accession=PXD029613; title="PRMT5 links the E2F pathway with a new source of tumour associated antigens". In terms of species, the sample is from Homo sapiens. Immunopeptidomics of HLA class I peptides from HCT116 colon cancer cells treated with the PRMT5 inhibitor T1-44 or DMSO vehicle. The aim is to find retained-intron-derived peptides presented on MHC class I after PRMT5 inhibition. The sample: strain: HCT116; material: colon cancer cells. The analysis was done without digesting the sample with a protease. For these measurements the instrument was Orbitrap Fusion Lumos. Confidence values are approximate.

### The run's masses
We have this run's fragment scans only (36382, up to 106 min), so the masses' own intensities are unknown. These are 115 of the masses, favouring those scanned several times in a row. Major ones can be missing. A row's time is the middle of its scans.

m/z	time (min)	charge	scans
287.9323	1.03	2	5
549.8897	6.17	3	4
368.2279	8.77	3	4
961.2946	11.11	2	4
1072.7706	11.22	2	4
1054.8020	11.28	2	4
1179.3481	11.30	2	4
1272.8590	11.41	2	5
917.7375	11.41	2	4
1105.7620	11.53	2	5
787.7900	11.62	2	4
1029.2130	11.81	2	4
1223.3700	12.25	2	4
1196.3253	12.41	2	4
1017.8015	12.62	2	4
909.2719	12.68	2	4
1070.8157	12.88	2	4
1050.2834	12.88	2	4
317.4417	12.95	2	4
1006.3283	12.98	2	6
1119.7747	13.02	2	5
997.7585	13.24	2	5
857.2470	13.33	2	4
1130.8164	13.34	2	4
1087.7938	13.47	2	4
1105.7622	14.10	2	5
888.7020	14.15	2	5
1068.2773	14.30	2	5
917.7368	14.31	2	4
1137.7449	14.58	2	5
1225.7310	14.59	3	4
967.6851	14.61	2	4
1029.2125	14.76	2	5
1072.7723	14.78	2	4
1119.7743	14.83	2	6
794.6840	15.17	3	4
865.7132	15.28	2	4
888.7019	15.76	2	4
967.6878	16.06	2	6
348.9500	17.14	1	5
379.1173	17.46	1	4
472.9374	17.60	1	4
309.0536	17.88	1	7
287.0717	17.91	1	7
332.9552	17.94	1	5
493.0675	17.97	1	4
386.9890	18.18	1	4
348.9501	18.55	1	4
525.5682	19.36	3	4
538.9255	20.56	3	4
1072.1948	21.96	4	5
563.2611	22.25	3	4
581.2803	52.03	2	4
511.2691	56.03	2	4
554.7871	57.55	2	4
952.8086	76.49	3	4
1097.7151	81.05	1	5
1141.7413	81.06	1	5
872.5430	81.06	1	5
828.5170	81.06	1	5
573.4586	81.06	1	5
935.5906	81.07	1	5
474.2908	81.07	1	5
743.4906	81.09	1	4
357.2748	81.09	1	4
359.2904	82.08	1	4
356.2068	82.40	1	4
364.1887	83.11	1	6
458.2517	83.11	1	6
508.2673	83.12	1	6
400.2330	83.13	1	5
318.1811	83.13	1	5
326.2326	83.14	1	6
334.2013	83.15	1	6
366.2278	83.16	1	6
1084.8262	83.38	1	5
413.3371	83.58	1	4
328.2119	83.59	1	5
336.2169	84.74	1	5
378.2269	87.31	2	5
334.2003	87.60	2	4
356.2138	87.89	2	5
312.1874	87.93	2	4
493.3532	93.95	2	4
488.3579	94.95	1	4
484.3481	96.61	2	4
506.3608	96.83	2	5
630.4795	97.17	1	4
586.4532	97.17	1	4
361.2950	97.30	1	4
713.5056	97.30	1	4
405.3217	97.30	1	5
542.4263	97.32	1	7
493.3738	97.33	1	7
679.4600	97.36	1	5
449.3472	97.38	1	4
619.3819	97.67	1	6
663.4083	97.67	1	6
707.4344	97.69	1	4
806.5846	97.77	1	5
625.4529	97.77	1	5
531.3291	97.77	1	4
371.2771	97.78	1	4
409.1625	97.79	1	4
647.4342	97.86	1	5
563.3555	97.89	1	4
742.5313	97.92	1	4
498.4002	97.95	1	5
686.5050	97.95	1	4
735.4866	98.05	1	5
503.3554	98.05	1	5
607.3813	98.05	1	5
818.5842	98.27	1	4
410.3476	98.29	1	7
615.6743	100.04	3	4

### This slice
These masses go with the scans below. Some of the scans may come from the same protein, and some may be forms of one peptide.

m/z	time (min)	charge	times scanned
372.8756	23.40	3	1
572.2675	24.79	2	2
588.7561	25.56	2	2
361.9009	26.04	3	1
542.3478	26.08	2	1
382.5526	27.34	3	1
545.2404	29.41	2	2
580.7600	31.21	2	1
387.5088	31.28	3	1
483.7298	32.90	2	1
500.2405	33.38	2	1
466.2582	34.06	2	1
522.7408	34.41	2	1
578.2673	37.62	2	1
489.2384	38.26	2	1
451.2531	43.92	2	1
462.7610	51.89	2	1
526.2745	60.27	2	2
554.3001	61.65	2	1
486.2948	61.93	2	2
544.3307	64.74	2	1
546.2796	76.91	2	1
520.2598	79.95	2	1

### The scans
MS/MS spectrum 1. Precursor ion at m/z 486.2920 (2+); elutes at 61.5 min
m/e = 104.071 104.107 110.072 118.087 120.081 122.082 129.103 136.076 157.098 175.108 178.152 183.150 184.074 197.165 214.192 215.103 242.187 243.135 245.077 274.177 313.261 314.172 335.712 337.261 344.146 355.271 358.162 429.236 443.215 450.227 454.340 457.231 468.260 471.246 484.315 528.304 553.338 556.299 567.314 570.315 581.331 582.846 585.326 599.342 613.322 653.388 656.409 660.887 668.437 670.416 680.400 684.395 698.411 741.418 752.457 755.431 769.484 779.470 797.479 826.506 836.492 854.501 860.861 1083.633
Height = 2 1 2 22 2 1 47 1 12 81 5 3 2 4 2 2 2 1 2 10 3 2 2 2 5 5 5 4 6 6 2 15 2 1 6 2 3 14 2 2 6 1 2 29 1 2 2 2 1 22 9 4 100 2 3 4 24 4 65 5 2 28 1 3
Best candidate: KILEDVVGV (confidence 0.99)
Protein: Targeting protein for Xklp2 (TPX2, Q9ULW0)
Ions assigned:
ion	m/z
y1	118.087
y2-H2O	157.098
y2	175.108
a2	214.192
int. DV	215.103
b2	242.187
int. LE	243.135
int. ED	245.077
y3	274.177
int. DVV	314.172
b3-H2O	337.261
int. EDV	344.146
b3	355.271
int. LED	358.162
int. EDVV	443.215
int. LEDV	457.231
int. ILED	471.246
b4	484.315
b5-H2O	581.331
b5	599.342
a6	670.416
b6-H2O	680.400
b6	698.411
a7	769.484
b7-H2O	779.470
b7	797.479
a8	826.506
b8-H2O	836.492
b8	854.501

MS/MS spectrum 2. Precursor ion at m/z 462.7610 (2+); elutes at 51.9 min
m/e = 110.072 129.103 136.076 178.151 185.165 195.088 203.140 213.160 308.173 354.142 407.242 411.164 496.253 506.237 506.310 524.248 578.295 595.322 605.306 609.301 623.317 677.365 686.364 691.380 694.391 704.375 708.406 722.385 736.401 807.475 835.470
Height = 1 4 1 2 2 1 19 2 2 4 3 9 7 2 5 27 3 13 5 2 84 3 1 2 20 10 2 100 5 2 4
Best candidate: SEHGLVVIA (confidence 0.99)
Protein: S-formylglutathione hydrolase (ESD, P10768)
Ions assigned:
ion	m/z
imm. H	110.072
int. LV-CO	185.165
int. HG	195.088
y2	203.140
int. LV	213.160
int. HGL	308.173
b3	354.142
int. HGLV	407.242
b4	411.164
a5	496.253
b5-H2O	506.237
b5	524.248
a6	595.322
b6-H2O	605.306
b6	623.317
a7	694.391
b7-H2O	704.375
b7	722.385
a8	807.475
b8	835.470

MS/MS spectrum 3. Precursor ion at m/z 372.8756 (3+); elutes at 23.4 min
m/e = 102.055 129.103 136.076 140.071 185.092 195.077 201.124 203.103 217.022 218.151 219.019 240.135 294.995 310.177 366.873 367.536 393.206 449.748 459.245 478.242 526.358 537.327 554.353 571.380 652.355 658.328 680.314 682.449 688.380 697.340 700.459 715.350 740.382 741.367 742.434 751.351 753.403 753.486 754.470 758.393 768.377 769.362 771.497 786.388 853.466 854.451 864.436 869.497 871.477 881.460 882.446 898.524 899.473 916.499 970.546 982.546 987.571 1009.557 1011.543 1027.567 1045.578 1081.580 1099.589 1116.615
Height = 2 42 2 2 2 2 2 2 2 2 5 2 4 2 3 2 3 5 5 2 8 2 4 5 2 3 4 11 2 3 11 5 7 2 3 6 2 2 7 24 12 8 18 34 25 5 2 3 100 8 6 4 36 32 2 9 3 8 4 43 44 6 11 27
Best candidate: ETDRRGALKA (confidence 0.99)
Protein: Targeting protein for Xklp2 (TPX2, Q9ULW0)
Ions assigned:
ion	m/z
a1	102.055
y2-NH3	201.124
a2	203.103
y2	218.151
prec-H2O(3+)	366.873
b5	658.328
b6-H2O	697.340
b6	715.350
y7-NH3	754.470
a7	758.393
b7-H2O	768.377
b7-NH3	769.362
y7	771.497
b7	786.388
y8-NH3	869.497
a8	871.477
b8-H2O	881.460
b8-NH3	882.446
b8	899.473
y9-NH3	970.546
y9	987.571
b9-H2O	1009.557
b9	1027.567
prec	1116.615

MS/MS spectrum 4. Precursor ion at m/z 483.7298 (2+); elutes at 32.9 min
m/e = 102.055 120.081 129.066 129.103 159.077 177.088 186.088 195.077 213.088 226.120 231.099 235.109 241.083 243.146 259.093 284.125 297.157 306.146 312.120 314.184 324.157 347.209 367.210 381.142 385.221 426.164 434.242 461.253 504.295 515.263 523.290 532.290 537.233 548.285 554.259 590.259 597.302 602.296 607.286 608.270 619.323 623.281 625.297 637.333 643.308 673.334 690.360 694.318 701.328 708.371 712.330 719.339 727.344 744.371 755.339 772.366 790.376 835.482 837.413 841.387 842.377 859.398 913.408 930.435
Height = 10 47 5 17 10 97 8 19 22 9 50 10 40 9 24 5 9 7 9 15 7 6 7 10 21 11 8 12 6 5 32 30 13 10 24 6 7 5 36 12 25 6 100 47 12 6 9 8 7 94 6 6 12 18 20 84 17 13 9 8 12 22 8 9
Best candidate: EEANKAFSA (confidence 0.99)
Protein: Transformation/transcription domain-associated protein (TRRAP, Q9Y4A5)
Ions assigned:
ion	m/z
a1	102.055
imm. F	120.081
y2-H2O	159.077
y2	177.088
int. AN	186.088
a2	231.099
int. FS	235.109
b2-H2O	241.083
int. NK	243.146
b2	259.093
y3-H2O	306.146
b3-H2O	312.120
int. ANK	314.184
y3	324.157
int. KAF	347.209
int. ANKA	385.221
b4-H2O	426.164
int. KAFS	434.242
int. NKAF	461.253
y5	523.290
b5-H2O	554.259
y6-H2O	619.323
b6-H2O	625.297
y6	637.333
b6	643.308
y7-H2O	690.360
y7	708.371
b7-H2O	772.366
b7	790.376
y8	837.413
b8-H2O	859.398

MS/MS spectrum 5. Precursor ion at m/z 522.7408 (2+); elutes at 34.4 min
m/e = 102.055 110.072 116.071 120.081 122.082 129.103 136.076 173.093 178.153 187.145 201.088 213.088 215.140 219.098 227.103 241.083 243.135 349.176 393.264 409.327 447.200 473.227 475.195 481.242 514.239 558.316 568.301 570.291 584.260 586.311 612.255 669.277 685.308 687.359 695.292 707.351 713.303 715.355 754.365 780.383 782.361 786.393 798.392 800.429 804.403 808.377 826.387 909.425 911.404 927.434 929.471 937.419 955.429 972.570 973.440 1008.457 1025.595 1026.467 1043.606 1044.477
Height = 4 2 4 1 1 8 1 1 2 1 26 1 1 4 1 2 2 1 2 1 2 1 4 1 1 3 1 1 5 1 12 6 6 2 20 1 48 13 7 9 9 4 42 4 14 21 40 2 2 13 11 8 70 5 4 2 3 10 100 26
Best candidate: [Gln->pyro-Glu]-QEPHHTLEA (confidence 0.99)
Protein: AP-3 complex subunit delta-1 (AP3D1, O14617)
Ions assigned:
ion	m/z
imm. E	102.055
imm. H	110.072
int. TL-CO	187.145
y2-H2O	201.088
a2	213.088
int. TL	215.140
y2	219.098
int. EP	227.103
b2	241.083
int. LE	243.135
a4	447.200
int. PHHT	473.227
b4	475.195
int. HTLE	481.242
y5	570.291
a5	584.260
int. PHHTL	586.311
b5	612.255
a6	685.308
b6-H2O	695.292
y6	707.351
b6	713.303
int. PHHTLE	715.355
y7-H2O	786.393
a7	798.392
y7	804.403
b7-H2O	808.377
b7	826.387
a8	927.434
b8-H2O	937.419
b8	955.429
prec	1044.477

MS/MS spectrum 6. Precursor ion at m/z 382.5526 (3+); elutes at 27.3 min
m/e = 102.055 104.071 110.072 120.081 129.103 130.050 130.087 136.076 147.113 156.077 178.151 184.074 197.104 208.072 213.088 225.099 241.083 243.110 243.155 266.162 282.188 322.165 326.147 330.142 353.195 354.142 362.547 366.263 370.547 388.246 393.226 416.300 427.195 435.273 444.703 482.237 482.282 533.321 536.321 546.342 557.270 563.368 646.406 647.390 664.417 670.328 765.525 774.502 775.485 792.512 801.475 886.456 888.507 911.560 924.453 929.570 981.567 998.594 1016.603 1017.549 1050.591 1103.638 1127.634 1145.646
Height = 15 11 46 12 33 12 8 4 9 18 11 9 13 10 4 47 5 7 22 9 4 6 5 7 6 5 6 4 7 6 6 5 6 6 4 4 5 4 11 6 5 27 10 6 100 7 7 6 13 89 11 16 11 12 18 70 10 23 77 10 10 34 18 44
Best candidate: [Acetyl]-SSHKTFRIK (confidence 0.99)
Protein: Large ribosomal subunit protein eL39 (RPL39, P62891)
Ions assigned:
ion	m/z
a1	102.055
imm. H	110.072
imm. F	120.081
y1-H2O	129.103
b1	130.050
y1-NH3	130.087
y1	147.113
int. SH-CO	197.104
int. SH	225.099
int. HK	266.162
y4(2+)	282.188
a3	326.147
int. SHK	353.195
b3	354.142
y6-NH3(2+)	388.246
y3	416.300
b4	482.237
int. KTFR	533.321
y4-NH3	546.342
y4	563.368
y5-H2O	646.406
y5-NH3	647.390
y5	664.417
y6-H2O	774.502
y6-NH3	775.485
y6	792.512
b7	886.456
y7-H2O	911.560
y7	929.570
y8-H2O	998.594
y8	1016.603
prec	1145.646

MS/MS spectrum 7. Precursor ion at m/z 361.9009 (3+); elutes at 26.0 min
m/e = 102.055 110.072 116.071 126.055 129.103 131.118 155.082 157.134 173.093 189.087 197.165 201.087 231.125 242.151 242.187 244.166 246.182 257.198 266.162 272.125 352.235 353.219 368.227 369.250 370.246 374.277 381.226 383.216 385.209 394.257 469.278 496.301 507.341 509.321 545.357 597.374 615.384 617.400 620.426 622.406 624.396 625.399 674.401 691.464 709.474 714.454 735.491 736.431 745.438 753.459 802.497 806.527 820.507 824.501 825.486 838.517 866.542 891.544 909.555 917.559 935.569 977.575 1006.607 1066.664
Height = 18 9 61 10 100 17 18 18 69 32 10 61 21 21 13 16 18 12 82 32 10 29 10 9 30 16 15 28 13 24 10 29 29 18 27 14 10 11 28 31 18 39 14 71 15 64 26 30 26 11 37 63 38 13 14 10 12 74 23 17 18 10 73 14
Best candidate: KLQPGSVKKV (confidence 0.99)
Protein: Calponin-3 (CNN3, Q15417)
Ions assigned:
ion	m/z
b2	242.187
y2	246.182
b3-H2O	352.235
b3-NH3	353.219
b3	370.246
y3	374.277
y6	617.400
y7	714.454
b8-H2O	820.507
y8-H2O	824.501
y8-NH3	825.486
b8	838.517

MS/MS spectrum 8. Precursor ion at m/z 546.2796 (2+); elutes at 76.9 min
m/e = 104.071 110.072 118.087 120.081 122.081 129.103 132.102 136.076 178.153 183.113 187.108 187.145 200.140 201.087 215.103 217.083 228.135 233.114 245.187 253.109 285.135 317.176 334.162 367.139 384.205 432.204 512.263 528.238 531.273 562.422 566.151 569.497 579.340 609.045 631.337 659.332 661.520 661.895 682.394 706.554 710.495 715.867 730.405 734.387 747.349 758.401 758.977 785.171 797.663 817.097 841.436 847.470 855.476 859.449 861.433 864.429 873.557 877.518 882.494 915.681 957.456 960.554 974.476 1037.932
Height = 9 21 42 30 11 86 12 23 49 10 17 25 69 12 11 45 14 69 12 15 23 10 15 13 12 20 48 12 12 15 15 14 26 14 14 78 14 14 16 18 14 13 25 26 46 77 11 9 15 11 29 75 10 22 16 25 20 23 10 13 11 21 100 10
Best candidate: NLFHFVTDV (confidence 0.99)
Protein: Protein unc-13 homolog A (UNC13A, Q9UPW8)
Ions assigned:
ion	m/z
imm. H	110.072
y1	118.087
imm. F	120.081
a2	200.140
y2-H2O	215.103
int. TD	217.083
b2	228.135
y2	233.114
int. FH	285.135
y3	334.162
int. HFV	384.205
int. FHF	432.204
b4	512.263
int. FHFV	531.273
a5	631.337
b5	659.332
a6	730.405
b6	758.401
b7-H2O	841.436
b7	859.449
y7	864.429
b8-NH3	957.456
b8	974.476

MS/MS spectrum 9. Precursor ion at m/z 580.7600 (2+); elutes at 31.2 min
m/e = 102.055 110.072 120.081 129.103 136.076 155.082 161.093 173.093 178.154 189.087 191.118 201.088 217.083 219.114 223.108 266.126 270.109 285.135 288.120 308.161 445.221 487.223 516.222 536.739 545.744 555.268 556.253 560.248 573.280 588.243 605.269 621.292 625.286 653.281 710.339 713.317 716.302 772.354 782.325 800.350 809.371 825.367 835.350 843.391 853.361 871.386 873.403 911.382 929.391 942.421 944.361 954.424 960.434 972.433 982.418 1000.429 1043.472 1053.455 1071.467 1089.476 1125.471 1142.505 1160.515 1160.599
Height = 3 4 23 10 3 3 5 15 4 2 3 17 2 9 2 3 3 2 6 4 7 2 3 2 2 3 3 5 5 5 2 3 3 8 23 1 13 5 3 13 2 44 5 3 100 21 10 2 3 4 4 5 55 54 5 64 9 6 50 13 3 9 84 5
Best candidate: AESYHQHFAA (confidence 0.99)
Protein: Tumor necrosis factor alpha-induced protein 2 (TNFAIP2, Q03169)
Ions assigned:
ion	m/z
imm. E	102.055
imm. H	110.072
imm. F	120.081
imm. Y	136.076
y2	161.093
a2	173.093
int. ES-CO	189.087
int. FA-CO	191.118
b2	201.088
int. ES	217.083
int. FA	219.114
int. HQ	266.126
b3-H2O	270.109
int. HF	285.135
b3	288.120
y3	308.161
y4	445.221
int. SYHQ	516.222
y5-NH3	556.253
a5	560.248
y5	573.280
b5	588.243
y6	710.339
b6	716.302
a7	825.367
b7-H2O	835.350
b7	853.361
y7	873.403
y8-H2O	942.421
y8	960.434
a8	972.433
b8-H2O	982.418
b8	1000.429
a9	1043.472
b9-H2O	1053.455
b9	1071.467
y9	1089.476
prec	1160.515

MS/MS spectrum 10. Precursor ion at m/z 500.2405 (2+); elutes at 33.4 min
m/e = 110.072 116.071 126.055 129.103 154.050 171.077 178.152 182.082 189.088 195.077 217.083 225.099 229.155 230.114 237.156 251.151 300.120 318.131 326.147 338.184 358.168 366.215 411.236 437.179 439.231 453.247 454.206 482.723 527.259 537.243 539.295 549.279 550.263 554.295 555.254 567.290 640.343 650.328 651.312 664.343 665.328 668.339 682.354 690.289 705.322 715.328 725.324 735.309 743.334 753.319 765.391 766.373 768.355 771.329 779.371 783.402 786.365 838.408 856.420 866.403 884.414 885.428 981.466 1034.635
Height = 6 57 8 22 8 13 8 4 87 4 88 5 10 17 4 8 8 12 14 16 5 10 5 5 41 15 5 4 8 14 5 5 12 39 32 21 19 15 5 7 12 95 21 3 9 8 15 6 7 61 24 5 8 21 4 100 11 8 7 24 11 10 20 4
Best candidate: SETQTSHLP (confidence 0.99)
Protein: Apoptotic chromatin condensation inducer in the nucleus (ACIN1, Q9UKV3)
Ions assigned:
ion	m/z
imm. H	110.072
y1	116.071
a2	189.088
b2	217.083
int. SH	225.099
y2	229.155
int. TQ	230.114
int. HL	251.151
b3-H2O	300.120
b3	318.131
int. TSH	326.147
int. SHL	338.184
y3	366.215
int. TSHL	439.231
y4	453.247
int. QTSH	454.206
y5	554.295
y6-H2O	664.343
y6-NH3	665.328
y6	682.354
a7	743.334
b7-H2O	753.319
y7-H2O	765.391
y7-NH3	766.373
b7	771.329
y7	783.402
a8	856.420
b8-H2O	866.403
b8	884.414

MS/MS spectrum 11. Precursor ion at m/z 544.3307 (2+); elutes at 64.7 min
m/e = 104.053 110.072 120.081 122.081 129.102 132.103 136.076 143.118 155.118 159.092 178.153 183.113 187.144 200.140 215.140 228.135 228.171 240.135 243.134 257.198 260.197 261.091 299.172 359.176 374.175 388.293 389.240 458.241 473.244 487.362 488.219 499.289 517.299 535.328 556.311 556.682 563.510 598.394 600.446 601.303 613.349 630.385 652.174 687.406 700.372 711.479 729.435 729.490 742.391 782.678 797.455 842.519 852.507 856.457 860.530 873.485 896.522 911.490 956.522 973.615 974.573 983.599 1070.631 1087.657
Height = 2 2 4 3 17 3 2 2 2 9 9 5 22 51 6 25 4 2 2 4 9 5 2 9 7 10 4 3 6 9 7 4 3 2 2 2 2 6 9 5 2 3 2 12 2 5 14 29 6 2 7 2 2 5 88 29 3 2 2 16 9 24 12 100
Best candidate: NLMEIVKKL (confidence 0.99)
Protein: AP-3 complex subunit delta-1 (AP3D1, O14617)
Ions assigned:
ion	m/z
imm. M	104.053
y1	132.103
a2	200.140
int. EI-CO	215.140
b2	228.135
int. VK	228.171
int. EI	243.134
int. KK	257.198
y2	260.197
int. ME	261.091
b3	359.176
int. LME	374.175
y3	388.293
int. MEIV	473.244
y4	487.362
b4	488.219
prec-H2O(2+)	535.328
y5	600.446
b5	601.303
b6	700.372
y6-H2O	711.479
y6	729.490
y7-H2O	842.519
y7	860.530
y8	973.615
prec	1087.657

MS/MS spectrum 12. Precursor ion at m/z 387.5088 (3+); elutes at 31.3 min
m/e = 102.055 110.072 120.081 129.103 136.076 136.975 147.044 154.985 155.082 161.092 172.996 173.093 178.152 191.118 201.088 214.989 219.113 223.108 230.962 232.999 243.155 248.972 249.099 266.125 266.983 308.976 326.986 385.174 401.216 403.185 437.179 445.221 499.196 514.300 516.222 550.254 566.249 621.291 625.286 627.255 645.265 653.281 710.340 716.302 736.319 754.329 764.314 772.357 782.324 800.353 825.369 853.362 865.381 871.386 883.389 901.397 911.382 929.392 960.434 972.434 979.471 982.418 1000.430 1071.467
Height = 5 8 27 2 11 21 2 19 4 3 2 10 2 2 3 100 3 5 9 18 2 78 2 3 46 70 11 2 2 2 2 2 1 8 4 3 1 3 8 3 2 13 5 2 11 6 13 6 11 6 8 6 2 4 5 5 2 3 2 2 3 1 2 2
The same neutral mass as scan 9, in a different charge state and at about the same time. Recurring here: that scan's b6, b7, b8, b9, y2, y4, y6 and y8.
Best candidate: AESYHQHFAA (confidence 0.90)
Protein: Tumor necrosis factor alpha-induced protein 2 (TNFAIP2, Q03169)
Ions assigned:
ion	m/z
imm. E	102.055
imm. H	110.072
imm. F	120.081
imm. Y	136.076
y2	161.092
a2	173.093
b2	201.088
y4	445.221
y6	710.340
b6	716.302
a7	825.369
b7	853.362
y8	960.434
a8	972.434
b8-H2O	982.418
b8	1000.430
b9	1071.467

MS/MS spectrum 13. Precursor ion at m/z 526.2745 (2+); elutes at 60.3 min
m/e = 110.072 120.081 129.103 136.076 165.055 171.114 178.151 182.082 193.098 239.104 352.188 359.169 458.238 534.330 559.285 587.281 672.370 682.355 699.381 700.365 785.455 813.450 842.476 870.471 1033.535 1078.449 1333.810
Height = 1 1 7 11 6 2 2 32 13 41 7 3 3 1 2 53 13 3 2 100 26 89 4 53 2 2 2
Best candidate: RSDVEILGY (confidence 0.99)
Protein: Serine/threonine-protein kinase VRK2 (VRK2, Q86Y07)
Ions assigned:
ion	m/z
imm. Y	136.076
int. LG	171.114
y1	182.082
y2	239.104
y3	352.188
b3	359.169
b4	458.238
a5	559.285
b5	587.281
a6	672.370
b6-H2O	682.355
b6	700.365
a7	785.455
b7	813.450
a8	842.476
b8	870.471

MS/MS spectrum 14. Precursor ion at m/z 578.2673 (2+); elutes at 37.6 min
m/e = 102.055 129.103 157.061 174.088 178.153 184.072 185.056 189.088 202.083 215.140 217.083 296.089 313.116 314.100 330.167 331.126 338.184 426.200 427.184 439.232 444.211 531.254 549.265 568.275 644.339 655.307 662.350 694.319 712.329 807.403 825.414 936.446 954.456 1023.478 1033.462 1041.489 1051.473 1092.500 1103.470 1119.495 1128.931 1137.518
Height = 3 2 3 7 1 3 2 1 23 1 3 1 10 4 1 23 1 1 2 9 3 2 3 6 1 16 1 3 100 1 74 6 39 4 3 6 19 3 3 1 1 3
Best candidate: NSELGSETRY (confidence 0.99)
Protein: YY1-associated protein 1 (YY1AP1, Q9H869)
Ions assigned:
ion	m/z
imm. E	102.055
a2	174.088
b2-H2O	184.072
b2-NH3	185.056
int. SE-CO	189.088
b2	202.083
int. SE	217.083
b3-H2O	313.116
b3-NH3	314.100
int. SEL	330.167
b3	331.126
y2	338.184
b4-H2O	426.200
b4-NH3	427.184
y3	439.232
b4	444.211
y4	568.275
y5	655.307
y6-H2O	694.319
y6	712.329
y7-H2O	807.403
y7	825.414
y8-H2O	936.446
y8	954.456
y9-H2O	1023.478
y9	1041.489

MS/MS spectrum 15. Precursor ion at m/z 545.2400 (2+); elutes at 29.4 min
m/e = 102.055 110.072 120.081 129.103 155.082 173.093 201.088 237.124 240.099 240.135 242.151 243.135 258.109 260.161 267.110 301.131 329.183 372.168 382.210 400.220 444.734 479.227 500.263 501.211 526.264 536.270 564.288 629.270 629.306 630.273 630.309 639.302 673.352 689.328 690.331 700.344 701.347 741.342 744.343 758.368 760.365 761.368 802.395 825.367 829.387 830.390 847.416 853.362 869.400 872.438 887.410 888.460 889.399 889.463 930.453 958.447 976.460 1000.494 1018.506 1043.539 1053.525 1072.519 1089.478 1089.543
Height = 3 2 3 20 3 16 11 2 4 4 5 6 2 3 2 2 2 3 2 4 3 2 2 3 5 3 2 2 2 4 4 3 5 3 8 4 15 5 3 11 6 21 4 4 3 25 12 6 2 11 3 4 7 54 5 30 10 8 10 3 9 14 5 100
Against scan 12, the neutral mass is about 71.04 Da lighter. The peaks in common include that scan's b2 and b7. Moved by the same mass: scan 12's y6 to 639.302 (y5 here), y8 to 889.399 (y7 here).
Best candidate: AESYHQHFA (confidence 0.75); something else (confidence 0.25)
Protein: Tumor necrosis factor alpha-induced protein 2 (TNFAIP2, Q03169), if the peptide is right
Ions assigned:
ion	m/z
imm. E	102.055
imm. H	110.072
imm. F	120.081
a2	173.093
b2	201.088
y2	237.124
y8-NH3(2+)	501.211
y5	639.302
a7	825.367
b7	853.362
y7	889.399
prec	1089.478
Probably co-isolated: AEKAYHEQL/2 at m/z 544.77, with y2 260.161, b3 329.183, b4 400.220, y4 526.264, y5 689.328, b6 700.344, y6 760.365, b7 829.387, y7 888.460

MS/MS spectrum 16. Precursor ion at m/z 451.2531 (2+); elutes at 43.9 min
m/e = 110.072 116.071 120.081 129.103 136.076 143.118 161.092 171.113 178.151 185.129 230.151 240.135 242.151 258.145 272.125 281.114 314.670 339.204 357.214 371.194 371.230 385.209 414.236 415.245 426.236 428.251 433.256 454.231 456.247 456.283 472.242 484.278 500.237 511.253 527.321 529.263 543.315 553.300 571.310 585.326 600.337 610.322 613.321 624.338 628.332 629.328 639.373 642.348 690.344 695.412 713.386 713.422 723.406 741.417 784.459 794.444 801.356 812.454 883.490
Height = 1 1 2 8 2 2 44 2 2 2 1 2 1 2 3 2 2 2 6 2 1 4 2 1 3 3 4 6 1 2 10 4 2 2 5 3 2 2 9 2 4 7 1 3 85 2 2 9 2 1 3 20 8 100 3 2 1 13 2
Best candidate: KEVDVGLAA (confidence 0.99)
Protein: Delta(3,5)-Delta(2,4)-dienoyl-CoA isomerase, mitochondrial (ECH1, Q13011)
Ions assigned:
ion	m/z
int. GL-CO	143.118
y2	161.092
int. GL	171.113
int. LA	185.129
a2	230.151
b2-H2O	240.135
int. GLA	242.151
b2	258.145
int. DVG	272.125
b6(2+)	314.670
b3-H2O	339.204
b3	357.214
int. VDVG	371.194
int. DVGL	385.209
b4-H2O	454.231
b4	472.242
a5	543.315
b5-H2O	553.300
b5	571.310
a6	600.337
b6-H2O	610.322
b6	628.332
a7	713.422
b7-H2O	723.406
b7	741.417
a8	784.459
b8-H2O	794.444
b8	812.454

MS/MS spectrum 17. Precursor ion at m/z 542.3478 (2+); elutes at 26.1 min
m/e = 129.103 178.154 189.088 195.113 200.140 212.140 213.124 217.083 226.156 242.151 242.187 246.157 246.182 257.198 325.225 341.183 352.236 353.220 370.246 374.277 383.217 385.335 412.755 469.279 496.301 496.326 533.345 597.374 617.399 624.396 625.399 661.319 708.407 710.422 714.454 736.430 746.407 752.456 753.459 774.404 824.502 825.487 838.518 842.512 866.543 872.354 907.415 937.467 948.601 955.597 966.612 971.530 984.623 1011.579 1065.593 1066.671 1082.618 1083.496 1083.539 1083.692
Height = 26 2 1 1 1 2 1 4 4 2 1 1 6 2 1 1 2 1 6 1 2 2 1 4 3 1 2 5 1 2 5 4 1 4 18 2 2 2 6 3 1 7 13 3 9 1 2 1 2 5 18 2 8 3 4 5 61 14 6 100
Same neutral mass as scan 7, at another charge and at about the same time. Recurring here: that scan's b2, b3, b8, y2, y3, y6 and y7.
Best candidate: KLQPGSVKKV (confidence 0.99)
Protein: Calponin-3 (CNN3, Q15417)
Ions assigned:
ion	m/z
b2	242.187
y2	246.182
int. PGSV	341.183
b3-H2O	352.236
b3-NH3	353.220
b3	370.246
y3	374.277
y8-H2O(2+)	412.755
int. PGSVK	469.279
prec-H2O(2+)	533.345
int. PGSVKK	597.374
y6	617.399
b7	710.422
y7	714.454
y8-H2O	824.502
y8-NH3	825.487
b8	838.518
y8	842.512
b9-H2O	948.601
y9	955.597
b9	966.612
prec	1083.692
Probably co-isolated: SELQKIHRA/2 at m/z 541.31, with b2 217.083, y2 246.157, y3 383.217, y4 496.301, y5 624.396, y6 752.456

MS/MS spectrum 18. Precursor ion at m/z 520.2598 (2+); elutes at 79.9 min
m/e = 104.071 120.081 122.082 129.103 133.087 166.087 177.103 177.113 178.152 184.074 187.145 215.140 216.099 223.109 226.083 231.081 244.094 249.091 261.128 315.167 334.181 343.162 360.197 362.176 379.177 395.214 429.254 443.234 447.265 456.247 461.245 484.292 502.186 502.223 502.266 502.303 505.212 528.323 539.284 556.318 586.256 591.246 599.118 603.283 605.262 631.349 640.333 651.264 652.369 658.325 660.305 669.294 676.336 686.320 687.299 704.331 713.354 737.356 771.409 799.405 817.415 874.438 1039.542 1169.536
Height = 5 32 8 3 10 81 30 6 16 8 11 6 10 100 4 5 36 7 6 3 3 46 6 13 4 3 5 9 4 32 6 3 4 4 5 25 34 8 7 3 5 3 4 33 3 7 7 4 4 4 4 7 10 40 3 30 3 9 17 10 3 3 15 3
Best candidate: NEVIM[Oxidation]TIGF (confidence 0.99)
Protein: Translation initiation factor eIF2B subunit beta (EIF2B2, P49770)
Ions assigned:
ion	m/z
imm. F	120.081
y1	166.087
int. TI-CO	187.145
int. TI	215.140
a2	216.099
y2	223.109
b2-H2O	226.083
int. M[Oxidation]T-H2O	231.081
b2	244.094
int. M[Oxidation]T	249.091
int. IM[Oxidation]	261.128
a3	315.167
b3	343.162
int. VIM[Oxidation]	360.197
int. IM[Oxidation]T	362.176
b4	456.247
int. VIM[Oxidation]T	461.245
b5-CH4SO	539.284
b5-NH3	586.256
b5	603.283
b6-CH4SO	640.333
a6	676.336
b6-H2O	686.320
b6-NH3	687.299
b6	704.331
b7-H2O	799.405
b7	817.415
b8	874.438

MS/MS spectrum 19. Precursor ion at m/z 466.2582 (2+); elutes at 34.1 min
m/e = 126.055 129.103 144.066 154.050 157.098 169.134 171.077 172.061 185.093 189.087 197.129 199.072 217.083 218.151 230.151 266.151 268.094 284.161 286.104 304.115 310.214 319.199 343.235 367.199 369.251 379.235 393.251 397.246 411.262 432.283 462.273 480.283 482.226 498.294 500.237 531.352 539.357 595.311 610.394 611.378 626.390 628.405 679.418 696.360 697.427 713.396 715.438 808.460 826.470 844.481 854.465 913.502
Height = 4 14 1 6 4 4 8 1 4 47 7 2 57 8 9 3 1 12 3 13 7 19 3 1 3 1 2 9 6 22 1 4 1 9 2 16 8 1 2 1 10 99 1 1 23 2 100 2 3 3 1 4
Best candidate: SESPVITKA (confidence 0.99)
Protein: Nucleosome-remodeling factor subunit BPTF (BPTF, Q12830)
Ions assigned:
ion	m/z
int. SP-CO	157.098
int. PV-CO	169.134
int. SP	185.093
a2	189.087
int. PV	197.129
b2-H2O	199.072
b2	217.083
y2	218.151
int. TK	230.151
int. SPV-H2O	266.151
int. SPV	284.161
b3-H2O	286.104
b3	304.115
int. PVI	310.214
y3	319.199
int. ITK	343.235
int. SPVI	397.246
int. PVIT	411.262
y4	432.283
b5-H2O	482.226
b5	500.237
y5	531.352
int. PVITK	539.357
b6-H2O	595.311
y6-H2O	610.394
y6-NH3	611.378
y6	628.405
b7-H2O	696.360
y7-H2O	697.427
y7	715.438
y8-H2O	826.470
y8	844.481

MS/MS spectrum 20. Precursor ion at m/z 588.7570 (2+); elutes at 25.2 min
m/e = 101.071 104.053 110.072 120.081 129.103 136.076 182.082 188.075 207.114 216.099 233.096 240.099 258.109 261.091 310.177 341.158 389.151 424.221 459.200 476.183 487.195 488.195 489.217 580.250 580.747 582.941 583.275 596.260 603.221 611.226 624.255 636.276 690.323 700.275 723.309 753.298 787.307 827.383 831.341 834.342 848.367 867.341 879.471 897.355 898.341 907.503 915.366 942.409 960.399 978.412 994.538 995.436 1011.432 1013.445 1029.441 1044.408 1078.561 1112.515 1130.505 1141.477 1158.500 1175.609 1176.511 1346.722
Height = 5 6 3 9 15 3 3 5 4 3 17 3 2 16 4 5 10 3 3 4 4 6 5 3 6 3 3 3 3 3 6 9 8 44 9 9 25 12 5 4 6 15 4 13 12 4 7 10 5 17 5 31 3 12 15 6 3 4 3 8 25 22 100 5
Best candidate: FSDHHENKY (confidence 0.99)
Protein: Short transient receptor potential channel 4-associated protein (TRPC4AP, Q8TEL6)
Ions assigned:
ion	m/z
imm. H	110.072
imm. F	120.081
imm. Y	136.076
y1	182.082
a2	207.114
y2	310.177
y3	424.221
a4	459.200
b4	487.195
b8-H2O(2+)	489.217
prec-NH3(2+)	580.250
a5	596.260
b5	624.255
y5	690.323
b6	753.298
y6	827.383
b7	867.341
y7	942.409
b8-NH3	978.412
b8	995.436
y8-H2O	1011.432
y8	1029.441
prec	1176.511
Probably co-isolated: MEQSPDM[Oxidation]HNA/2 at m/z 588.23, with b2 261.091, y3 341.158, b3 389.151, b4 476.183, y4 488.195, y5 603.221, y6 700.275, y7 787.307, y8 915.366, y9 1044.408

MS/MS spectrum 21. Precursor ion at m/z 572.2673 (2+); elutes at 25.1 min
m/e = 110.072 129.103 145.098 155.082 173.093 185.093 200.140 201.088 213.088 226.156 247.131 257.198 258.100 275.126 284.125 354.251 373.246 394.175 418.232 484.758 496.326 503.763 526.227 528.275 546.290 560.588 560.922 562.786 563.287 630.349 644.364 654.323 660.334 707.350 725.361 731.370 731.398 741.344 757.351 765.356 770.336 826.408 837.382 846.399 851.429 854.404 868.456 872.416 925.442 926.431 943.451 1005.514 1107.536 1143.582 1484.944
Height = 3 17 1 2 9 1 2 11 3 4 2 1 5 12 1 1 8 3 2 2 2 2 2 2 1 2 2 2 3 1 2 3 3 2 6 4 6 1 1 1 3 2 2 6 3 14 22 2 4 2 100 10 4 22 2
Best candidate: AEPDANQKAEA (confidence 0.99)
Protein: Msx2-interacting protein (SPEN, Q96T58)
Ions assigned:
ion	m/z
a2	173.093
int. PD-CO	185.093
int. KA	200.140
b2	201.088
int. PD	213.088
int. PDA	284.125
y4	418.232
int. PDANQ	526.227
y5-H2O	528.275
y5	546.290
int. PDANQK	654.323
y6	660.334
y7	731.370
a8	826.408
b8-NH3	837.382
y8	846.399
b8	854.404
b9	925.442
y9-NH3	926.431
y9	943.451

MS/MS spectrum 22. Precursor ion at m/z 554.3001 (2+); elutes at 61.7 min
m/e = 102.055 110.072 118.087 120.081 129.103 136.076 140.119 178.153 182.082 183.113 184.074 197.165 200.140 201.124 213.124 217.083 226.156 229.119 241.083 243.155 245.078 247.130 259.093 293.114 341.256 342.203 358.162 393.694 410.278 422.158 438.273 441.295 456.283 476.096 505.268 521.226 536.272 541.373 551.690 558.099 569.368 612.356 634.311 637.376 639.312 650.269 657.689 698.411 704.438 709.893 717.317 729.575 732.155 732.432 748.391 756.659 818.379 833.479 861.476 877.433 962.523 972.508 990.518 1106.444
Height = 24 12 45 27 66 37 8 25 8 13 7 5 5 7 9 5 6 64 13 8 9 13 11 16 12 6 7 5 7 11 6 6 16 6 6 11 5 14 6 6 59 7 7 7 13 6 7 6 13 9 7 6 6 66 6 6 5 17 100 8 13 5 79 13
Best candidate: LDVLKYEEV (confidence 0.70); LDVKLYEEV (confidence 0.25)
Protein: 5-taurinomethyluridine-[tRNA] synthase subunit MTO1, mitochondrial (MTO1, Q9Y2Z2), if the peptide is right
Ions assigned, taking the likeliest candidate:
ion	m/z
imm. E	102.055
y1	118.087
imm. Y	136.076
a2	201.124
b2	229.119
int. EE-H2O	241.083
y2	247.130
int. EE	259.093
int. YE	293.114
int. VLK	341.256
y3-H2O	358.162
int. YEE	422.158
int. DVLK	456.283
y4-H2O	521.226
a5	541.373
b5	569.368
a6	704.438
b6	732.432
a7	833.479
b7	861.476
a8	962.523
b8-H2O	972.508
b8	990.518

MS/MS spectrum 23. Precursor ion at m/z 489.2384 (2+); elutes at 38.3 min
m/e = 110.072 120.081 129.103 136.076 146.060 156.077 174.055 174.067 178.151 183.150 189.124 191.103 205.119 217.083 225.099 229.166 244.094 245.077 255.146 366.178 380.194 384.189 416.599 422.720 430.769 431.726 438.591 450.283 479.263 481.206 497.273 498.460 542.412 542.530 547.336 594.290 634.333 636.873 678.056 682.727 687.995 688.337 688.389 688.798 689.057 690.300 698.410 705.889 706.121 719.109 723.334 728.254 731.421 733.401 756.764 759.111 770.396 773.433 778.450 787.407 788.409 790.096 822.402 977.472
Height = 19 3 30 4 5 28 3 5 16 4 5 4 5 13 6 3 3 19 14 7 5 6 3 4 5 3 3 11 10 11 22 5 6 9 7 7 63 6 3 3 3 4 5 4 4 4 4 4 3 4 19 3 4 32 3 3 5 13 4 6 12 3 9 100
Best candidate: DEVHIEVH (confidence 0.99)
Protein: Cleavage and polyadenylation specificity factor subunit 3 (CPSF3, Q9UKF6)
Ions assigned:
ion	m/z
imm. H	110.072
y1	156.077
a2	217.083
b2	245.077
y2	255.146
y3-H2O	366.178
int. HIE	380.194
y3	384.189
y7-H2O(2+)	422.720
y7(2+)	431.726
y4-H2O	479.263
b4	481.206
y4	497.273
b5	594.290
y5	634.333
b6	723.334
y6	733.401
b7	822.402
prec	977.472

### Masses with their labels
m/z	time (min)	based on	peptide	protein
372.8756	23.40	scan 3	ETDRRGALKA	TPX2
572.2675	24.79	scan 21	AEPDANQKAEA	SPEN
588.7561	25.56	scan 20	FSDHHENKY	TRPC4AP
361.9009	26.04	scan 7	KLQPGSVKKV	CNN3
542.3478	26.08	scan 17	KLQPGSVKKV	CNN3
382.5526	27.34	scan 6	[Acetyl]-SSHKTFRIK	RPL39
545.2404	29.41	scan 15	AESYHQHFA (uncertain)	TNFAIP2, if the peptide is right
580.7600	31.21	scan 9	AESYHQHFAA	TNFAIP2
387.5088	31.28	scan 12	AESYHQHFAA	TNFAIP2
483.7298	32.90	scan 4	EEANKAFSA	TRRAP
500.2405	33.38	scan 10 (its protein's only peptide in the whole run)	SETQTSHLP	ACIN1 (rests on one peptide)
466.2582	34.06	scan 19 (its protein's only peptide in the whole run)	SESPVITKA	BPTF (rests on one peptide)
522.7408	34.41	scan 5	[Gln->pyro-Glu]-QEPHHTLEA	AP3D1
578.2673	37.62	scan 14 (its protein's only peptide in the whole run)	NSELGSETRY	YY1AP1 (rests on one peptide)
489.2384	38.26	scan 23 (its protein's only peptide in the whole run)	DEVHIEVH	CPSF3 (rests on one peptide)
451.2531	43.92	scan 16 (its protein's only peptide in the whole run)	KEVDVGLAA	ECH1 (rests on one peptide)
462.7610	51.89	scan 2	SEHGLVVIA	ESD
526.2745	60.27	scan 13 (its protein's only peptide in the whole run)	RSDVEILGY	VRK2 (rests on one peptide)
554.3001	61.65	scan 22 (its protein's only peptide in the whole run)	LDVLKYEEV (uncertain)	MTO1, if the peptide is right (rests on one peptide)
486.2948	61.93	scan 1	KILEDVVGV	TPX2
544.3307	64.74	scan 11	NLMEIVKKL	AP3D1
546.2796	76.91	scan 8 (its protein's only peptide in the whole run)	NLFHFVTDV	UNC13A (rests on one peptide)
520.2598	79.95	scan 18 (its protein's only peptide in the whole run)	NEVIM[Oxidation]TIGF	EIF2B2 (rests on one peptide)

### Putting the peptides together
- Scans 1 and 3: 2 peptides of Targeting protein for Xklp2 (TPX2, Q9ULW0). These scans cover residues 465-473 and 596-605 of its 747 residues.
- Scans 5 and 11: 2 peptides of AP-3 complex subunit delta-1 (AP3D1, O14617). These scans cover residues 372-380 and 497-505 of its 1153 residues.